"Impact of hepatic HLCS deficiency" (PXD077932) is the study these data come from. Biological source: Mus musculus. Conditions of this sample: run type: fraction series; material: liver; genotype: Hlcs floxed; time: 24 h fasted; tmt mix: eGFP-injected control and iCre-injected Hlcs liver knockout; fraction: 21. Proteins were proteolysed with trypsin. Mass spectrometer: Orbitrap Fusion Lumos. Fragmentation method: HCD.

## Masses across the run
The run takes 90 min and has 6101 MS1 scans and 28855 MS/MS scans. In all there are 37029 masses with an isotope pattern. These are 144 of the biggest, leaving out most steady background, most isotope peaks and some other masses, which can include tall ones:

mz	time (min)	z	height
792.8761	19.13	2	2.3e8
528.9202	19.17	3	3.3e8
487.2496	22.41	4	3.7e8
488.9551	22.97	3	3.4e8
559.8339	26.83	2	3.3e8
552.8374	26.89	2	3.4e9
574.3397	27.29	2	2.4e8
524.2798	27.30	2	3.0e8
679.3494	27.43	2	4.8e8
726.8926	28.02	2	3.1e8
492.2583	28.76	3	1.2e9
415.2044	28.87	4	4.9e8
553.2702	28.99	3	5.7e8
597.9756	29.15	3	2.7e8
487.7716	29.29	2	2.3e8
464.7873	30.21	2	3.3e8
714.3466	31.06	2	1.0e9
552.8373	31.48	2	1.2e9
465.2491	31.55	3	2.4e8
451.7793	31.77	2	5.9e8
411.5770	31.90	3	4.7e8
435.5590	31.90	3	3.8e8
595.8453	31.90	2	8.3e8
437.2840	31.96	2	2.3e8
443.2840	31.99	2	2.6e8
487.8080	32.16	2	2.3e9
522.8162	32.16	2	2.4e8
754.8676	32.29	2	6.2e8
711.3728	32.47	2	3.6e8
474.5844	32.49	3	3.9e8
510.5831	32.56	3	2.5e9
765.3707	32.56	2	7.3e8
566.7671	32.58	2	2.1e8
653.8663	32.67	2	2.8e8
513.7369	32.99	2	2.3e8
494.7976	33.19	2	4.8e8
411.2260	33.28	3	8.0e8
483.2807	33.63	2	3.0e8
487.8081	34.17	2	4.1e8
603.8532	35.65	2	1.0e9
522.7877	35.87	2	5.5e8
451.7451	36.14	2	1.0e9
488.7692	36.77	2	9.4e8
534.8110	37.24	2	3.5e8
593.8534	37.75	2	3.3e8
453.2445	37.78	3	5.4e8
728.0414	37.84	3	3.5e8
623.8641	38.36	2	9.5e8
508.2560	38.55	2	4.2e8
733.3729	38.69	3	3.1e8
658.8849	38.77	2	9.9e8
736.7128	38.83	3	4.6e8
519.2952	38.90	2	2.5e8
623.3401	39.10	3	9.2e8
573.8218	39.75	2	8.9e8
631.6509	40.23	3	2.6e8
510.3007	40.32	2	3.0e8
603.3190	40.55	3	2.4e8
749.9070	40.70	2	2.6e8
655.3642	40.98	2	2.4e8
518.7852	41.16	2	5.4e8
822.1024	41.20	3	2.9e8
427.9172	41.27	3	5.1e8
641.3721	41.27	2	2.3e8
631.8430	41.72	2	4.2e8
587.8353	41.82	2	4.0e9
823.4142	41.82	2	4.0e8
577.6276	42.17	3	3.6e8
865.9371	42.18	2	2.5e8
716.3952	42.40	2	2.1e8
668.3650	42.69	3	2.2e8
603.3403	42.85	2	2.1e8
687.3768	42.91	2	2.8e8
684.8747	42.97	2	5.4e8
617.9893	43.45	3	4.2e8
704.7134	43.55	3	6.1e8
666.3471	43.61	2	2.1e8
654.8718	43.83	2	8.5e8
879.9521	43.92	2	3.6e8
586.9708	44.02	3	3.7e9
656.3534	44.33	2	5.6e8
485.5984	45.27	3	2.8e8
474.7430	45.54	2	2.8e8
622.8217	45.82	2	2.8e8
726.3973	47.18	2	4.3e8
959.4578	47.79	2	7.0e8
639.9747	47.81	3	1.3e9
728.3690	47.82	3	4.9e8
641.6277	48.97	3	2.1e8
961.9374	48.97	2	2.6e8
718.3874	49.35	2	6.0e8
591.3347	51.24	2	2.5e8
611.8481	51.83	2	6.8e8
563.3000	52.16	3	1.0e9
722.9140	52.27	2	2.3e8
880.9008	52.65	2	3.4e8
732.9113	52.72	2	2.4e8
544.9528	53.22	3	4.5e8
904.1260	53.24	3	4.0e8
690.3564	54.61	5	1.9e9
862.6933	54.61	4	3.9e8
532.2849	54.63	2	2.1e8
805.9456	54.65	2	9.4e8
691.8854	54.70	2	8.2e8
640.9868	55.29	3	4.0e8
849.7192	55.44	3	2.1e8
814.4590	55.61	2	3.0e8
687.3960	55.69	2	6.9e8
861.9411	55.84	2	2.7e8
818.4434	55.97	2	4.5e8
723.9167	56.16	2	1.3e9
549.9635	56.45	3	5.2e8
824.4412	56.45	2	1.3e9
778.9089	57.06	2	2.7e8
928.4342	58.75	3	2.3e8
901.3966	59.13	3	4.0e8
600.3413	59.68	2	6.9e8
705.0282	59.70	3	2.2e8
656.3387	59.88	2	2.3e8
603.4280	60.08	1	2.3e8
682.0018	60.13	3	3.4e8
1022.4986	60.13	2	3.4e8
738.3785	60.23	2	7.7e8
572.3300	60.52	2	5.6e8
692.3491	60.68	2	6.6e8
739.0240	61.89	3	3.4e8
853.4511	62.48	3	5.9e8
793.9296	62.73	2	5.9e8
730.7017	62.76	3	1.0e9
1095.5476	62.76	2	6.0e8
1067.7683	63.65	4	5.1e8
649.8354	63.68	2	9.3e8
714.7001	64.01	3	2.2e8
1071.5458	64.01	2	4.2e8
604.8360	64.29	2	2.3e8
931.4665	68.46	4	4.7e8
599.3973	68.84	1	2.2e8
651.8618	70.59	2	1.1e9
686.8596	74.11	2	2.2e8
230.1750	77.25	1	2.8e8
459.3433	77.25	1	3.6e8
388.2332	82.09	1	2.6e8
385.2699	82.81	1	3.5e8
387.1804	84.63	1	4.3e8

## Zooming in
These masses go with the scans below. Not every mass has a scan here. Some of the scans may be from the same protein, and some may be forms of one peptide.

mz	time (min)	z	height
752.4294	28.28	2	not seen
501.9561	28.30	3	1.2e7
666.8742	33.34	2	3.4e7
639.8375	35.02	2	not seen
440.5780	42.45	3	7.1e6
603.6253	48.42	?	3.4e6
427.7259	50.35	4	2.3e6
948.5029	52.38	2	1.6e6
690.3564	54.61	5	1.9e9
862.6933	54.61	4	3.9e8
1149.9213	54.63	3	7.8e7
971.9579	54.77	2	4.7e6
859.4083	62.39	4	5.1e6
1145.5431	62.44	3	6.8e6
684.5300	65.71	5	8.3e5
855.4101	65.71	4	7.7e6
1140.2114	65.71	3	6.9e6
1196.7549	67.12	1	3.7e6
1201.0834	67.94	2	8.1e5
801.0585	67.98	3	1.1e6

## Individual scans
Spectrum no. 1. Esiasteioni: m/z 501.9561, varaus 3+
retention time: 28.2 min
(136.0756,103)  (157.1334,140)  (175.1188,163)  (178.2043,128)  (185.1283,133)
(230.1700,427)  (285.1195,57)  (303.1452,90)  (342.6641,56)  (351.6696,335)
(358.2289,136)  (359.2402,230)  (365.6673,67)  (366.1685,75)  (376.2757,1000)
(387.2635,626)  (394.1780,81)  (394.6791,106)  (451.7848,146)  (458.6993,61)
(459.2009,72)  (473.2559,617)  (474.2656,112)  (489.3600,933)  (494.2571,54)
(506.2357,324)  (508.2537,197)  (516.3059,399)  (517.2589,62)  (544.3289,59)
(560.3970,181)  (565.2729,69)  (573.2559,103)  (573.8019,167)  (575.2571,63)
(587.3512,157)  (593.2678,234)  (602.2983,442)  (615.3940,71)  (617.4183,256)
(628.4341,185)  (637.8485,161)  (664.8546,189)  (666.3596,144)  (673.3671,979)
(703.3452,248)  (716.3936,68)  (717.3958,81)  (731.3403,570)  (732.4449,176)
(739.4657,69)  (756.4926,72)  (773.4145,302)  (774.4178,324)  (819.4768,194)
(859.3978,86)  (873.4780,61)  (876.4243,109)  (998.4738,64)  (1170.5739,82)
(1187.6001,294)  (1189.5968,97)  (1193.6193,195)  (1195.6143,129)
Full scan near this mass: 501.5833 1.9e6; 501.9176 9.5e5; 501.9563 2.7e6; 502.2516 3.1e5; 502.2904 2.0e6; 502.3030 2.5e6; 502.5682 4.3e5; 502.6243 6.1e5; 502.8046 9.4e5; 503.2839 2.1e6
Possible identities:
  [TMT6plex]-QDEEQRLK[TMT6plex] (confidence 99%)
Annotation:
mz,ion
230.1700,intact tag
358.2289,b1
376.2757,y1
387.2635,y4(2+)
451.7848,y5(2+)
473.2559,b2
489.3600,y2
508.2537,b6(2+)
516.3059,y6(2+)
602.2983,b3
628.4341,y3-NH3
703.3452,a4
731.3403,b4
756.4926,y4-NH3
859.3978,b5
998.4738,b6-NH3

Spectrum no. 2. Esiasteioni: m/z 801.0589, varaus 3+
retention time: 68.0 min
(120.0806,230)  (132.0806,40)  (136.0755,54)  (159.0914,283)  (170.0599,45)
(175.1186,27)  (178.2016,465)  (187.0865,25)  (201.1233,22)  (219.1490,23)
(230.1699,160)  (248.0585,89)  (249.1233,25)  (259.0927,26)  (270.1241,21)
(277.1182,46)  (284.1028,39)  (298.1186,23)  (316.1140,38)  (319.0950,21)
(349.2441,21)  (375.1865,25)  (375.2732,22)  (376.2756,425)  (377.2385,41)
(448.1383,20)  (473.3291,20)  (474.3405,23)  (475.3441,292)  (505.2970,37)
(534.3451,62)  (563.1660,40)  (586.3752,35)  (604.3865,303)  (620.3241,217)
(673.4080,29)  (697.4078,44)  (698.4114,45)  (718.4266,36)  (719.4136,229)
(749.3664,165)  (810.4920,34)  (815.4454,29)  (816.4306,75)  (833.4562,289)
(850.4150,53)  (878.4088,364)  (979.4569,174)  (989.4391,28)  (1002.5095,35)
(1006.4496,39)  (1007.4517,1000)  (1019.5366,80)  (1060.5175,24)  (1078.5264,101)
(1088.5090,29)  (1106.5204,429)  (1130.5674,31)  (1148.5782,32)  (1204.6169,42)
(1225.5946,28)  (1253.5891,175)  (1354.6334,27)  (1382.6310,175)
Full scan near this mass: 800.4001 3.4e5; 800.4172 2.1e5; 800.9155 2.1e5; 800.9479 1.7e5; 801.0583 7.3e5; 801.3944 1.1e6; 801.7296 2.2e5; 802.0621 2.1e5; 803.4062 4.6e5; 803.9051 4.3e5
Possible identities:
  [TMT6plex]-FQDEEEVFEWNN[Deamidated]EVK[TMT6plex] (confidence 98%)
Annotation:
mz,ion
120.0806,immonium F
159.0914,immonium W
230.1699,intact tag
249.1233,internal FE-CO
259.0927,internal EE
277.1182,internal FE
349.2441,a1
376.2756,y1
377.2385,b1
475.3441,y2
505.2970,b2
586.3752,y3-H2O
604.3865,y3
620.3241,b3
719.4136,y4
749.3664,b4
815.4454,y5-H2O
816.4306,y5-NH3
833.4562,y5
850.4150,a5
878.4088,b5
979.4569,a6
989.4391,b6-H2O
1002.5095,y6-NH3
1007.4517,b6
1019.5366,y6
1078.5264,a7
1088.5090,b7-H2O
1106.5204,b7
1130.5674,y7-H2O
1148.5782,y7
1225.5946,a8
1253.5891,b8
1354.6334,a9
1382.6310,b9

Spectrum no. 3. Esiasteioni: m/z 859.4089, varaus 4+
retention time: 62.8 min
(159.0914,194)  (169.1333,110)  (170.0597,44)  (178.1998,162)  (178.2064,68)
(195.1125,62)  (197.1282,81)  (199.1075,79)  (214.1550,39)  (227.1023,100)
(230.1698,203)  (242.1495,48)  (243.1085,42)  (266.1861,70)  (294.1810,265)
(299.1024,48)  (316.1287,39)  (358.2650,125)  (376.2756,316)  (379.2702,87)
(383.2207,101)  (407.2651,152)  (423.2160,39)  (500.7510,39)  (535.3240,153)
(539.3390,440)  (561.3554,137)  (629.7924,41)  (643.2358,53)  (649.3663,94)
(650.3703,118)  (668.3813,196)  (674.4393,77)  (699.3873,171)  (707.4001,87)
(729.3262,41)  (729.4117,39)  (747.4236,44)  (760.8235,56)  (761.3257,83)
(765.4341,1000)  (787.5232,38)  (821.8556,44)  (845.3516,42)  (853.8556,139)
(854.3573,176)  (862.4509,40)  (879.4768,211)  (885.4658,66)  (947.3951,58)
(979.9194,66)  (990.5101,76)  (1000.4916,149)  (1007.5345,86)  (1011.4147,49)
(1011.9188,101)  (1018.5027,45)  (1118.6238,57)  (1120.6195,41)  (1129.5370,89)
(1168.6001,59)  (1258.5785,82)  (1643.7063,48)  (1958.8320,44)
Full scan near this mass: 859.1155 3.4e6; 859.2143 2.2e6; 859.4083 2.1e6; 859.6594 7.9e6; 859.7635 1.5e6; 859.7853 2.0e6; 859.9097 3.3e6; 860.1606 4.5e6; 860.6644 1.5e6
Possible identities:
  [TMT6plex]-KPEDWDEEM[Oxidation]DGEWEPPVIQNPEYK[TMT6plex] (confidence 70%)
  K[TMT6plex]PEDWDEEM[Oxidation]DGEWEPPVIQNPEYK[TMT6plex] (confidence 25%)
Annotation for the first candidate:
mz,ion
159.0914,immonium W
169.1333,internal PV-CO
195.1125,internal PP
197.1282,internal PV
199.1075,internal PE-CO
214.1550,internal IQ-CO
227.1023,internal PE
230.1698,intact tag
242.1495,internal IQ
243.1085,internal QN
294.1810,internal PPV
316.1287,internal EW
358.2650,b1
376.2756,y1
383.2207,y4(2+)
407.2651,internal PPVI
500.7510,b6(2+)
535.3240,internal PPVIQ
539.3390,y2
629.7924,b8(2+)
643.2358,internal PEDWD
649.3663,internal PPVIQN
650.3703,y3-H2O
668.3813,y3
699.3873,b4
707.4001,y10(2+)
747.4236,y4-H2O
760.8235,b10(2+)
761.3257,b10(2+) iso1
765.4341,y4
853.8556,b12(2+)
854.3573,b12(2+) iso1
862.4509,y5-NH3
879.4768,y5
885.4658,b5
990.5101,y6-NH3
1000.4916,b6
1007.5345,y6
1011.4147,b14(2+)
1011.9188,b14(2+) iso1
1120.6195,y7
1129.5370,b7
1258.5785,b8

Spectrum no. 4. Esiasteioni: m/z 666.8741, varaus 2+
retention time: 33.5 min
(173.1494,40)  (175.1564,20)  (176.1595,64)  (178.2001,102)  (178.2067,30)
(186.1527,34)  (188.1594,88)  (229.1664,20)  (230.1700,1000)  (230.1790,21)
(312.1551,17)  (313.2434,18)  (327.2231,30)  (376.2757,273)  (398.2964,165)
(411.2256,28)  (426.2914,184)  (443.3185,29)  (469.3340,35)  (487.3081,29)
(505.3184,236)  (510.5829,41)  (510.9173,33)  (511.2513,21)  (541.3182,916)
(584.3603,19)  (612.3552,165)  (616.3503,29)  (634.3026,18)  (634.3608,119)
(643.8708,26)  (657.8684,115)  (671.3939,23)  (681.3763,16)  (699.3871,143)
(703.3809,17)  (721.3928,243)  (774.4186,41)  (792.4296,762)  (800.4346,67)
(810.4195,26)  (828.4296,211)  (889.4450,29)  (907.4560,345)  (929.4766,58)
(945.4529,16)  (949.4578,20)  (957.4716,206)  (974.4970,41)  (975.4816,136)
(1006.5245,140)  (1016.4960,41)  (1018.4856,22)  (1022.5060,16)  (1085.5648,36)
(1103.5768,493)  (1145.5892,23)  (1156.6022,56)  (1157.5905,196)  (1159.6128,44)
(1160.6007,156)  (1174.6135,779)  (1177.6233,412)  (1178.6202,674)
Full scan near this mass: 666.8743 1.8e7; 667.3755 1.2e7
Possible identities:
  [TMT6plex]-PVDASEEK[TMT6plex] (confidence 99%)
Annotation:
mz,ion
230.1700,intact tag
327.2231,b1
376.2757,y1
398.2964,a2
426.2914,b2
487.3081,y2-H2O
505.3184,y2
541.3182,b3
584.3603,a4
612.3552,b4
616.3503,y3-H2O
634.3608,y3
657.8684,precursor-H2O(2+)
671.3939,a5
681.3763,b5-H2O
699.3871,b5
703.3809,y4-H2O
721.3928,y4
774.4186,y5-H2O
792.4296,y5
800.4346,a6
810.4195,b6-H2O
828.4296,b6
889.4450,y6-H2O
907.4560,y6
929.4766,a7
957.4716,b7
1006.5245,y7

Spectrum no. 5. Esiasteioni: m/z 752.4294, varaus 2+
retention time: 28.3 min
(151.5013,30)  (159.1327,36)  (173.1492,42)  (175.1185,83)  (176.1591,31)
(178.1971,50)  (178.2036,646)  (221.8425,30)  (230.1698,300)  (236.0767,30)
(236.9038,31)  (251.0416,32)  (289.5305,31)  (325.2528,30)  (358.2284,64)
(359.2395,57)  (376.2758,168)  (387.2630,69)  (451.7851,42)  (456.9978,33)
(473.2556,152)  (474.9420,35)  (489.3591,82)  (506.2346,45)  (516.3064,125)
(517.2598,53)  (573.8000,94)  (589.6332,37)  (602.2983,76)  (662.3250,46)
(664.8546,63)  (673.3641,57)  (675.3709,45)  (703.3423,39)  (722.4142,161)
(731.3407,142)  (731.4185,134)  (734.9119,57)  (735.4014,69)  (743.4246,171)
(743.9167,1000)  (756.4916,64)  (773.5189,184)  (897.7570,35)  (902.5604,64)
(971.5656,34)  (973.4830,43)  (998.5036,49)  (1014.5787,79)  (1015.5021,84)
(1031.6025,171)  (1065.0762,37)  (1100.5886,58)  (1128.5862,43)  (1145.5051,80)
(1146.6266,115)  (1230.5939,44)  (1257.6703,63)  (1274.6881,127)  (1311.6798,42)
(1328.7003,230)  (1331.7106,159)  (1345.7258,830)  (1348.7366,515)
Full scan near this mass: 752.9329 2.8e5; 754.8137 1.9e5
The same neutral mass as scan 1, at another charge and at about the same time. Recurring here: scan 1's b2, b3, b4, y1, y2, y4(2+), y5(2+) and y6(2+).
Possible identities:
  [TMT6plex]-QDEEQRLK[TMT6plex] (confidence 99%)
Annotation:
mz,ion
230.1698,intact tag
358.2284,b1
376.2758,y1
387.2630,y4(2+)
451.7851,y5(2+)
473.2556,b2
489.3591,y2
516.3064,y6(2+)
602.2983,b3
703.3423,a4
731.3407,b4
743.4246,precursor-H2O(2+)
743.9167,precursor-NH3(2+)
756.4916,y4-NH3
773.5189,y4
902.5604,y5
1014.5787,y6-NH3
1015.5021,b6
1031.6025,y6
1100.5886,a7
1128.5862,b7
1146.6266,y7

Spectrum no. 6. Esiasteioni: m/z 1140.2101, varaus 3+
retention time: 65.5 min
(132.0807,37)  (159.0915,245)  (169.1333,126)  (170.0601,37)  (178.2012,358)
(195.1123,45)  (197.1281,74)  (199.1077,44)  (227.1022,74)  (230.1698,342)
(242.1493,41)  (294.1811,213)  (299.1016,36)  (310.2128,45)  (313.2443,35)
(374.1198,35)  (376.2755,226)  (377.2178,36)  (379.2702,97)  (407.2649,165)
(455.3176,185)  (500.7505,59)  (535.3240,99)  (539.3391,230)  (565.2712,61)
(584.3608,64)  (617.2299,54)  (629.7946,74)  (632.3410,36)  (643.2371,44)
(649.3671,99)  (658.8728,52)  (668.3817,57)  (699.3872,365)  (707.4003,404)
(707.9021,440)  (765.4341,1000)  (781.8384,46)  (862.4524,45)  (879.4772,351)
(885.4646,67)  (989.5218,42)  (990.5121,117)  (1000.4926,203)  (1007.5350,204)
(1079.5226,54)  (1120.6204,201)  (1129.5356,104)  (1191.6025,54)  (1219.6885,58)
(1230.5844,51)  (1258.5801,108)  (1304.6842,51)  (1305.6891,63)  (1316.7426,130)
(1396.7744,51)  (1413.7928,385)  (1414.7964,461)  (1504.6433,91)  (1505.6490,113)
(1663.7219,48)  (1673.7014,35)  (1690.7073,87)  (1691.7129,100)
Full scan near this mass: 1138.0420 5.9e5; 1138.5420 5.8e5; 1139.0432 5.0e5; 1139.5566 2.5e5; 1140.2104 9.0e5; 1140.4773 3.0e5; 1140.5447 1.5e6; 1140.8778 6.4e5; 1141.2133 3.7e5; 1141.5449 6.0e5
Possible identities:
  K[TMT6plex]PEDWDEEMDGEWEPPVIQNPEYK[TMT6plex] (confidence 98%)
Annotation:
mz,ion
159.0915,immonium W
169.1333,internal PV-CO
195.1123,internal PP
197.1281,internal PV
199.1077,internal PE-CO
227.1022,internal PE
230.1698,intact tag
242.1493,internal IQ
294.1811,internal PPV
310.2128,internal PVI
374.1198,internal DEE
376.2755,y1
407.2649,internal PPVI
455.3176,b2
500.7505,b6(2+)
535.3240,internal PPVIQ
539.3391,y2
565.2712,b7(2+)
584.3608,b3
629.7946,b8(2+)
643.2371,internal PEDWD
649.3671,internal PPVIQN
658.8728,y9(2+)
668.3817,y3
699.3872,b4
707.4003,y10(2+)
707.9021,y10(2+) iso1
765.4341,y4
862.4524,y5-NH3
879.4772,y5
885.4646,b5
989.5218,y6-H2O
990.5121,y6-NH3
1000.4926,b6
1007.5350,y6
1120.6204,y7
1129.5356,b7
1219.6885,y8
1230.5844,a8
1258.5801,b8
1316.7426,y9
1396.7744,y10-NH3
1413.7928,y10
1414.7964,y10 iso1
1504.6433,b10
1505.6490,b10 iso1
1690.7073,b12
1691.7129,b12 iso1

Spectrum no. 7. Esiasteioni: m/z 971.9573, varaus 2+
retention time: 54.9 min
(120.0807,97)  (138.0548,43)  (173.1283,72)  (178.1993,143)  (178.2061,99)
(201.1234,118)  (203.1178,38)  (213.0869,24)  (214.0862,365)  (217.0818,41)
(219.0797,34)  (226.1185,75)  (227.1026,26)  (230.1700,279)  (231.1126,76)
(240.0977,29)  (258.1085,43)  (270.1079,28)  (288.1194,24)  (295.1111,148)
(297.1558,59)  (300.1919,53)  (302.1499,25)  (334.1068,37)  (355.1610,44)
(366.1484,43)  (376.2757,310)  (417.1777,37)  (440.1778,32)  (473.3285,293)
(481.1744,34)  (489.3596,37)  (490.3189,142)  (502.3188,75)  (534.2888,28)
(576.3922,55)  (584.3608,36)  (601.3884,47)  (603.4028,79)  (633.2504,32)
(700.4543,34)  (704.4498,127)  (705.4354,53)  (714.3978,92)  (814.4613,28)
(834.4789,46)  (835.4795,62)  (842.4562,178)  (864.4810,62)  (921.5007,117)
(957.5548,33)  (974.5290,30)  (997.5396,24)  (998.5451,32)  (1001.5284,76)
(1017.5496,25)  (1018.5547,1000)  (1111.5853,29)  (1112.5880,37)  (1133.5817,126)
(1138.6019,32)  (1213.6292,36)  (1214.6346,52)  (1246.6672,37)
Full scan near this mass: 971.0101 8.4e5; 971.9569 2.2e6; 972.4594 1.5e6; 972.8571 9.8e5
Possible identities:
  FM[Oxidation]ADTDLDPGC[Carbamidomethyl]TLNK[TMT6plex] (confidence 99%)
Annotation:
mz,ion
120.0807,immonium F
213.0869,internal DP
217.0818,internal DT
219.0797,internal M[Oxidation]A
230.1700,intact tag
231.1126,b2-CH4SO
270.1079,internal DPG
288.1194,internal ADT
295.1111,b2
302.1499,b3-CH4SO
334.1068,internal M[Oxidation]AD
366.1484,b3
376.2757,y1
417.1777,b4-CH4SO
481.1744,b4
490.3189,y2
603.4028,y3
633.2504,b6-CH4SO
704.4498,y4
864.4810,y5
921.5007,y6
1001.5284,y7-NH3
1018.5547,y7
1133.5817,y8
1246.6672,y9

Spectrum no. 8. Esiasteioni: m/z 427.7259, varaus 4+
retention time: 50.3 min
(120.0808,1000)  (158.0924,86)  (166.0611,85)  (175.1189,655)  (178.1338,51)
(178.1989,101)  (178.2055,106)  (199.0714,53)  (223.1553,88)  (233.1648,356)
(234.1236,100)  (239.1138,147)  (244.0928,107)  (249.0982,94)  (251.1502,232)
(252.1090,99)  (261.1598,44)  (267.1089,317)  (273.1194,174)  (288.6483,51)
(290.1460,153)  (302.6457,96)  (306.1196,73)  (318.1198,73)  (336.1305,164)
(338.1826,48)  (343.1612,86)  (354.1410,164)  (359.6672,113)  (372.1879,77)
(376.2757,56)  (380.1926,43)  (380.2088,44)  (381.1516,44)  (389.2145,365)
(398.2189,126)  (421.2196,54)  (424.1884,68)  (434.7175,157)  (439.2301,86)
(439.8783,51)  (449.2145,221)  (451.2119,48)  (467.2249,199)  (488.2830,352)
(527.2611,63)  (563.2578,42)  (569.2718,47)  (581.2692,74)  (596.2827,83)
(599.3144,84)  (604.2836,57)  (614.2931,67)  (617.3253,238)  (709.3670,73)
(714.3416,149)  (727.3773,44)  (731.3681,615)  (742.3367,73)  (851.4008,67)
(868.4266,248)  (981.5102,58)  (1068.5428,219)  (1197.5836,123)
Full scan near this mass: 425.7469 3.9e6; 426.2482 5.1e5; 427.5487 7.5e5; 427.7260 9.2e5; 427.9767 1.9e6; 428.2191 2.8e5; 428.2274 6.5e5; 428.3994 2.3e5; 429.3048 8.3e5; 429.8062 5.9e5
Possible identities:
  LFLHESIHNEVVDR (confidence 99%)
Annotation:
mz,ion
120.0808,immonium F
158.0924,y1-NH3
175.1189,y1
223.1553,internal LH-CO
233.1648,a2
239.1138,internal HE-CO
244.0928,internal NE
249.0982,internal HE-H2O
251.1502,internal LH
252.1090,internal HN
261.1598,b2
267.1089,internal HE
273.1194,y2-NH3
290.1460,y2
336.1305,internal HES-H2O
338.1826,internal SIH
343.1612,internal NEV
354.1410,internal HES
372.1879,y3-NH3
380.1926,internal LHE
381.1516,internal HNE
389.2145,y3
398.2189,internal FLH
434.7175,y7(2+)
467.2249,internal LHES
488.2830,y4
527.2611,internal FLHE
599.3144,y5-H2O
617.3253,y5
709.3670,b6-H2O
714.3416,y6-NH3
727.3773,b6
731.3681,y6
851.4008,y7-NH3
868.4266,y7
981.5102,y8
1068.5428,y9
1197.5836,y10

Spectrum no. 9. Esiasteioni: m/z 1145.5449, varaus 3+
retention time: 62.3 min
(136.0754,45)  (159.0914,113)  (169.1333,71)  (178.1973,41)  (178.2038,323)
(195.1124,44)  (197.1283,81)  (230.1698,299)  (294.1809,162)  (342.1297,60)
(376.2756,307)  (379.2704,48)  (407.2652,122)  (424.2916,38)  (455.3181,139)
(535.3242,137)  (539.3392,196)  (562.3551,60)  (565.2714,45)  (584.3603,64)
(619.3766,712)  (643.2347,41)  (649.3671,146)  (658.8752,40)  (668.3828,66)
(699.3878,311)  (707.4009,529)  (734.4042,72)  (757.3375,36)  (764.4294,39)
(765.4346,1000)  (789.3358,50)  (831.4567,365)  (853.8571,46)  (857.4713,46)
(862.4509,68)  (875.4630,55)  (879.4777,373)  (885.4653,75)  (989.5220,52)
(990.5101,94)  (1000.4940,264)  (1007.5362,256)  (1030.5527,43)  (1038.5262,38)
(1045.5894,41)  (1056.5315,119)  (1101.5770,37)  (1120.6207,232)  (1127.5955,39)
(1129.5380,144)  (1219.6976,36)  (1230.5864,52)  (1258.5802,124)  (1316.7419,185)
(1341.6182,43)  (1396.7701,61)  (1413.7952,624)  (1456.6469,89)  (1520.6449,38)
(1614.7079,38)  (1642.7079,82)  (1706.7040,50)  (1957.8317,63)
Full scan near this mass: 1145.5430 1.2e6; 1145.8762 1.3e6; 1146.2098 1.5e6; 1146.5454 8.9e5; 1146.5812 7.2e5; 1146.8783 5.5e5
Against scan 6, this peptide measures about 16.00 Da heavier. Recurring here: that scan's y5, y6, y7, y8, y9, y9(2+), y10 and y10(2+). Moved by the same mass: that scan's b10 to 1520.6449, b12 to 1706.7040.
Possible identities:
  K[TMT6plex]PEDWDEEM[Oxidation]DGEWEPPVIQNPEYK[TMT6plex] (confidence 99%)
Annotation:
mz,ion
136.0754,immonium Y
159.0914,immonium W
169.1333,internal PV-CO
195.1124,internal PP
197.1283,internal PV
230.1698,intact tag
294.1809,internal PPV
342.1297,internal PED
376.2756,y1
407.2652,internal PPVI
455.3181,b2
535.3242,internal PPVIQ
539.3392,y2
565.2714,b7(2+)
584.3603,b3
643.2347,internal PEDWD
649.3671,internal PPVIQN
658.8752,y9(2+)
668.3828,y3
699.3878,b4
707.4009,y10(2+)
765.4346,y4
789.3358,b11(2+)
853.8571,b12(2+)
857.4713,a5
862.4509,y5-NH3
879.4777,y5
885.4653,b5
989.5220,y6-H2O
990.5101,y6-NH3
1000.4940,b6
1007.5362,y6
1120.6207,y7
1129.5380,b7
1219.6976,y8
1230.5864,a8
1258.5802,b8
1316.7419,y9
1341.6182,b9-CH4SO
1396.7701,y10-NH3
1413.7952,y10
1456.6469,b10-CH4SO
1520.6449,b10
1642.7079,b12-CH4SO
1706.7040,b12
1957.8317,b14-CH4SO

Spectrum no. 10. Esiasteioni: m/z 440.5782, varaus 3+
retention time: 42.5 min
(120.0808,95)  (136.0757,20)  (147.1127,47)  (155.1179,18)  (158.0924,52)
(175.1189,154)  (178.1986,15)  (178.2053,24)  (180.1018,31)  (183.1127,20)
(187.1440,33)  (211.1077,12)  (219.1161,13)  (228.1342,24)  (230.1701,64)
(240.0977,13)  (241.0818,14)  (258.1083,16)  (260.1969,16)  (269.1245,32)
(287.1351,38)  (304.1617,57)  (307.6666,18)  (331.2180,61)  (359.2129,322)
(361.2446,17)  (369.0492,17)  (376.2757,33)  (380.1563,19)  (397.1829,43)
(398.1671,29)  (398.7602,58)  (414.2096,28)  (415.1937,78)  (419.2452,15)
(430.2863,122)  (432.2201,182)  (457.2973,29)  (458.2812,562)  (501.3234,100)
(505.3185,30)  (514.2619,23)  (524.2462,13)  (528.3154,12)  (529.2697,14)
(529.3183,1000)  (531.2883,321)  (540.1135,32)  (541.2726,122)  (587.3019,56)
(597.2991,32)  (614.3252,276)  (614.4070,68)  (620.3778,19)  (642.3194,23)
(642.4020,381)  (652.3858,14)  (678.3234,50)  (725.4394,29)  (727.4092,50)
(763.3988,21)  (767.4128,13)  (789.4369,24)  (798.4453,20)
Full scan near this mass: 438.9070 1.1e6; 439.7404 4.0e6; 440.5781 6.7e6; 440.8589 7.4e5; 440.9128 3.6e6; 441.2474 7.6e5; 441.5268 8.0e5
Possible identities:
  [TMT6plex]-EVALM[Oxidation]VQER (confidence 99%)
Annotation:
mz,ion
158.0924,y1-NH3
175.1189,y1
228.1342,internal VQ
230.1701,intact tag
240.0977,internal QE-H2O
258.1083,internal QE
287.1351,y2-NH3
304.1617,y2
331.2180,a1
359.2129,b1
414.2096,y3-H2O
415.1937,y3-NH3
419.2452,precursor-CH4SO(3+)
430.2863,a2
432.2201,y3
458.2812,b2
501.3234,a3
514.2619,y4-NH3
529.3183,b3
531.2883,y4
614.3252,y5-CH4SO
614.4070,a4
642.4020,b4
678.3234,y5
725.4394,b5-CH4SO
727.4092,y6-CH4SO
789.4369,b5
798.4453,y7-CH4SO

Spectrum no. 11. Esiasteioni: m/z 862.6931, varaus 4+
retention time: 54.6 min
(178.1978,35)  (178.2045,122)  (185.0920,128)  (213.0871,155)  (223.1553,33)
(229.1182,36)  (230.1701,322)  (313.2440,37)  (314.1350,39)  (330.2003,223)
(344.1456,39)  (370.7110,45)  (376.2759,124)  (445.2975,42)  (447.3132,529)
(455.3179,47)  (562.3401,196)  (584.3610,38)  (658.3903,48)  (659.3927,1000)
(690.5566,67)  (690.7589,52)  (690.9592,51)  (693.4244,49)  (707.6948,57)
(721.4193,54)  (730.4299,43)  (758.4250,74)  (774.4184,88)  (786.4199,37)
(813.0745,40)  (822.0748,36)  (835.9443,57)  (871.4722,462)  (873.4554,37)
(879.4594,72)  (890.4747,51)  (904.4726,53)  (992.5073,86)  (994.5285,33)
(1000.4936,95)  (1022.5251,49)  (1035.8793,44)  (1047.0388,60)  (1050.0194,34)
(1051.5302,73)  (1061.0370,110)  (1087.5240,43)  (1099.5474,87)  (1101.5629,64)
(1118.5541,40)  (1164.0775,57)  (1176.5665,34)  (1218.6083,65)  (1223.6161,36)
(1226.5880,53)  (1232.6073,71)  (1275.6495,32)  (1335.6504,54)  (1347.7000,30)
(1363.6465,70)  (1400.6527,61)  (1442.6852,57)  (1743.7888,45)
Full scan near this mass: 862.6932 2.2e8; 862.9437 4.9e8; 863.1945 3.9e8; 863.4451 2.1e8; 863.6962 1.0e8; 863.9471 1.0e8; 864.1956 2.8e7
Possible identities:
  IDDPTDSK[TMT6plex]PEDWDK[TMT6plex]PEHIPDPDAK[TMT6plex] (confidence 99%)
Annotation:
mz,ion
185.0920,internal DP-CO
213.0871,internal DP
229.1182,b2
230.1701,intact tag
314.1350,internal DPT
330.2003,y4(2+)
344.1456,b3
376.2759,y1
445.2975,internal SK[TMT6plex]
447.3132,y2
455.3179,internal K[TMT6plex]P
562.3401,y3
584.3610,internal K[TMT6plex]PE
659.3927,y4
721.4193,internal K[TMT6plex]PEH
758.4250,internal PTDSK[TMT6plex]
774.4184,y5
822.0748,b17(3+)
871.4722,y6
994.5285,y13-H2O(2+)
1000.4936,internal PEDWDK[TMT6plex]
1099.5474,b15(2+)
1101.5629,b8
1164.0775,b16(2+)
1232.6073,b17(2+)
1347.7000,y10
1442.6852,b11
1743.7888,b13

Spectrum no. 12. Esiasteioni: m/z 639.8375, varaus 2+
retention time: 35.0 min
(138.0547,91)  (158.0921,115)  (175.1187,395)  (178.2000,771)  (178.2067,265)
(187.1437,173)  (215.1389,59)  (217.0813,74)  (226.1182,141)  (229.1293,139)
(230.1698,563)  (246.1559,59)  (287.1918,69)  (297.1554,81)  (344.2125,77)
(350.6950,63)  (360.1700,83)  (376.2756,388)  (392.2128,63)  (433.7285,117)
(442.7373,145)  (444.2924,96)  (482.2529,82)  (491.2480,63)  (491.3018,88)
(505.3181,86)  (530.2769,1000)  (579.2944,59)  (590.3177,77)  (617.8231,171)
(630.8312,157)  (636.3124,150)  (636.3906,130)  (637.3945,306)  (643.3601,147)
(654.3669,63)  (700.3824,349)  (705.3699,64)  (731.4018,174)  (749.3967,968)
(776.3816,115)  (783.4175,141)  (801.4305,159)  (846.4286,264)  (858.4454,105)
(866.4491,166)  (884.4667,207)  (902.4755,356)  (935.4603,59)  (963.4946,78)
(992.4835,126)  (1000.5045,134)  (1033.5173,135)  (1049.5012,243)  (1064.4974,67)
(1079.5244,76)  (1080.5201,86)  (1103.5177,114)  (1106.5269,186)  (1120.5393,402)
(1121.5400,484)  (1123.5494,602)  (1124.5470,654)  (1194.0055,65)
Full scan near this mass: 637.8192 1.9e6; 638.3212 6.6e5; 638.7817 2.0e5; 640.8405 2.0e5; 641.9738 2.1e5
Possible identities:
  [TMT6plex]-GGADIGTTMAR (confidence 99%)
Annotation:
mz,ion
158.0921,y1-NH3
175.1187,y1
229.1293,y2-NH3
230.1698,intact tag
246.1559,y2
287.1918,b1
344.2125,b2
360.1700,y3-NH3
530.2769,b4
579.2944,y5
630.8312,precursor-H2O(2+)
636.3124,y6
643.3601,b5
700.3824,b6
749.3967,y7
783.4175,b7-H2O
801.4305,b7
884.4667,b8-H2O
902.4755,b8
935.4603,y9
992.4835,y10
1033.5173,b9

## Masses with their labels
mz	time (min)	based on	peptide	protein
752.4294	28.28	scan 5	[TMT6plex]-QDEEQRLK[TMT6plex]	Calr
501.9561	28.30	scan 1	[TMT6plex]-QDEEQRLK[TMT6plex]	Calr
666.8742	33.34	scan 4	[TMT6plex]-PVDASEEK[TMT6plex]	Tars1
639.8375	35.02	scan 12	[TMT6plex]-GGADIGTTMAR	Aldh7a1
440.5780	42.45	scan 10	[TMT6plex]-EVALM[Oxidation]VQER	Aldh7a1
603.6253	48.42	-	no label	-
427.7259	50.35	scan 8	LFLHESIHNEVVDR	Aldh7a1
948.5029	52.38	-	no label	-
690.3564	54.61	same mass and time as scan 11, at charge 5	IDDPTDSK[TMT6plex]PEDWDK[TMT6plex]PEHIPDPDAK[TMT6plex]	Calr
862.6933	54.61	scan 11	IDDPTDSK[TMT6plex]PEDWDK[TMT6plex]PEHIPDPDAK[TMT6plex]	Calr
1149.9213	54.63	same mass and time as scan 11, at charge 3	IDDPTDSK[TMT6plex]PEDWDK[TMT6plex]PEHIPDPDAK[TMT6plex]	Calr
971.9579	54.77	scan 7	FM[Oxidation]ADTDLDPGC[Carbamidomethyl]TLNK[TMT6plex]	Tars1
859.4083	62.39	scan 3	[TMT6plex]-KPEDWDEEM[Oxidation]DGEWEPPVIQNPEYK[TMT6plex] (site uncertain)	Calr
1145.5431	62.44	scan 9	K[TMT6plex]PEDWDEEM[Oxidation]DGEWEPPVIQNPEYK[TMT6plex]	Calr
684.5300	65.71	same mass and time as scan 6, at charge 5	K[TMT6plex]PEDWDEEMDGEWEPPVIQNPEYK[TMT6plex]	Calr
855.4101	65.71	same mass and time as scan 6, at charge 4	K[TMT6plex]PEDWDEEMDGEWEPPVIQNPEYK[TMT6plex]	Calr
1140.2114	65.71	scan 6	K[TMT6plex]PEDWDEEMDGEWEPPVIQNPEYK[TMT6plex]	Calr
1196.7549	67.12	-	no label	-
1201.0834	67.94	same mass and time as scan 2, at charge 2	[TMT6plex]-FQDEEEVFEWNN[Deamidated]EVK[TMT6plex]	Aldh7a1
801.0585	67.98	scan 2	[TMT6plex]-FQDEEEVFEWNN[Deamidated]EVK[TMT6plex]	Aldh7a1

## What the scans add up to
- Scans 1, 3, 5, 6, 9 and 11: 3 peptides of Calreticulin (Calr, P14211). These scans cover residues 225-272 and 361-368 of its 416 residues.
- Scans 2, 8, 10 and 12: 4 peptides of Alpha-aminoadipic semialdehyde dehydrogenase (Aldh7a1, Q9DBF1). These scans cover residues 253-263, 281-289, 336-349 and 438-452 of its 539 residues.
- Scans 4 and 7: 2 peptides of Threonine--tRNA ligase 1, cytoplasmic (Tars1, Q9D0R2). These scans cover residues 18-25 and 645-659 of its 722 residues.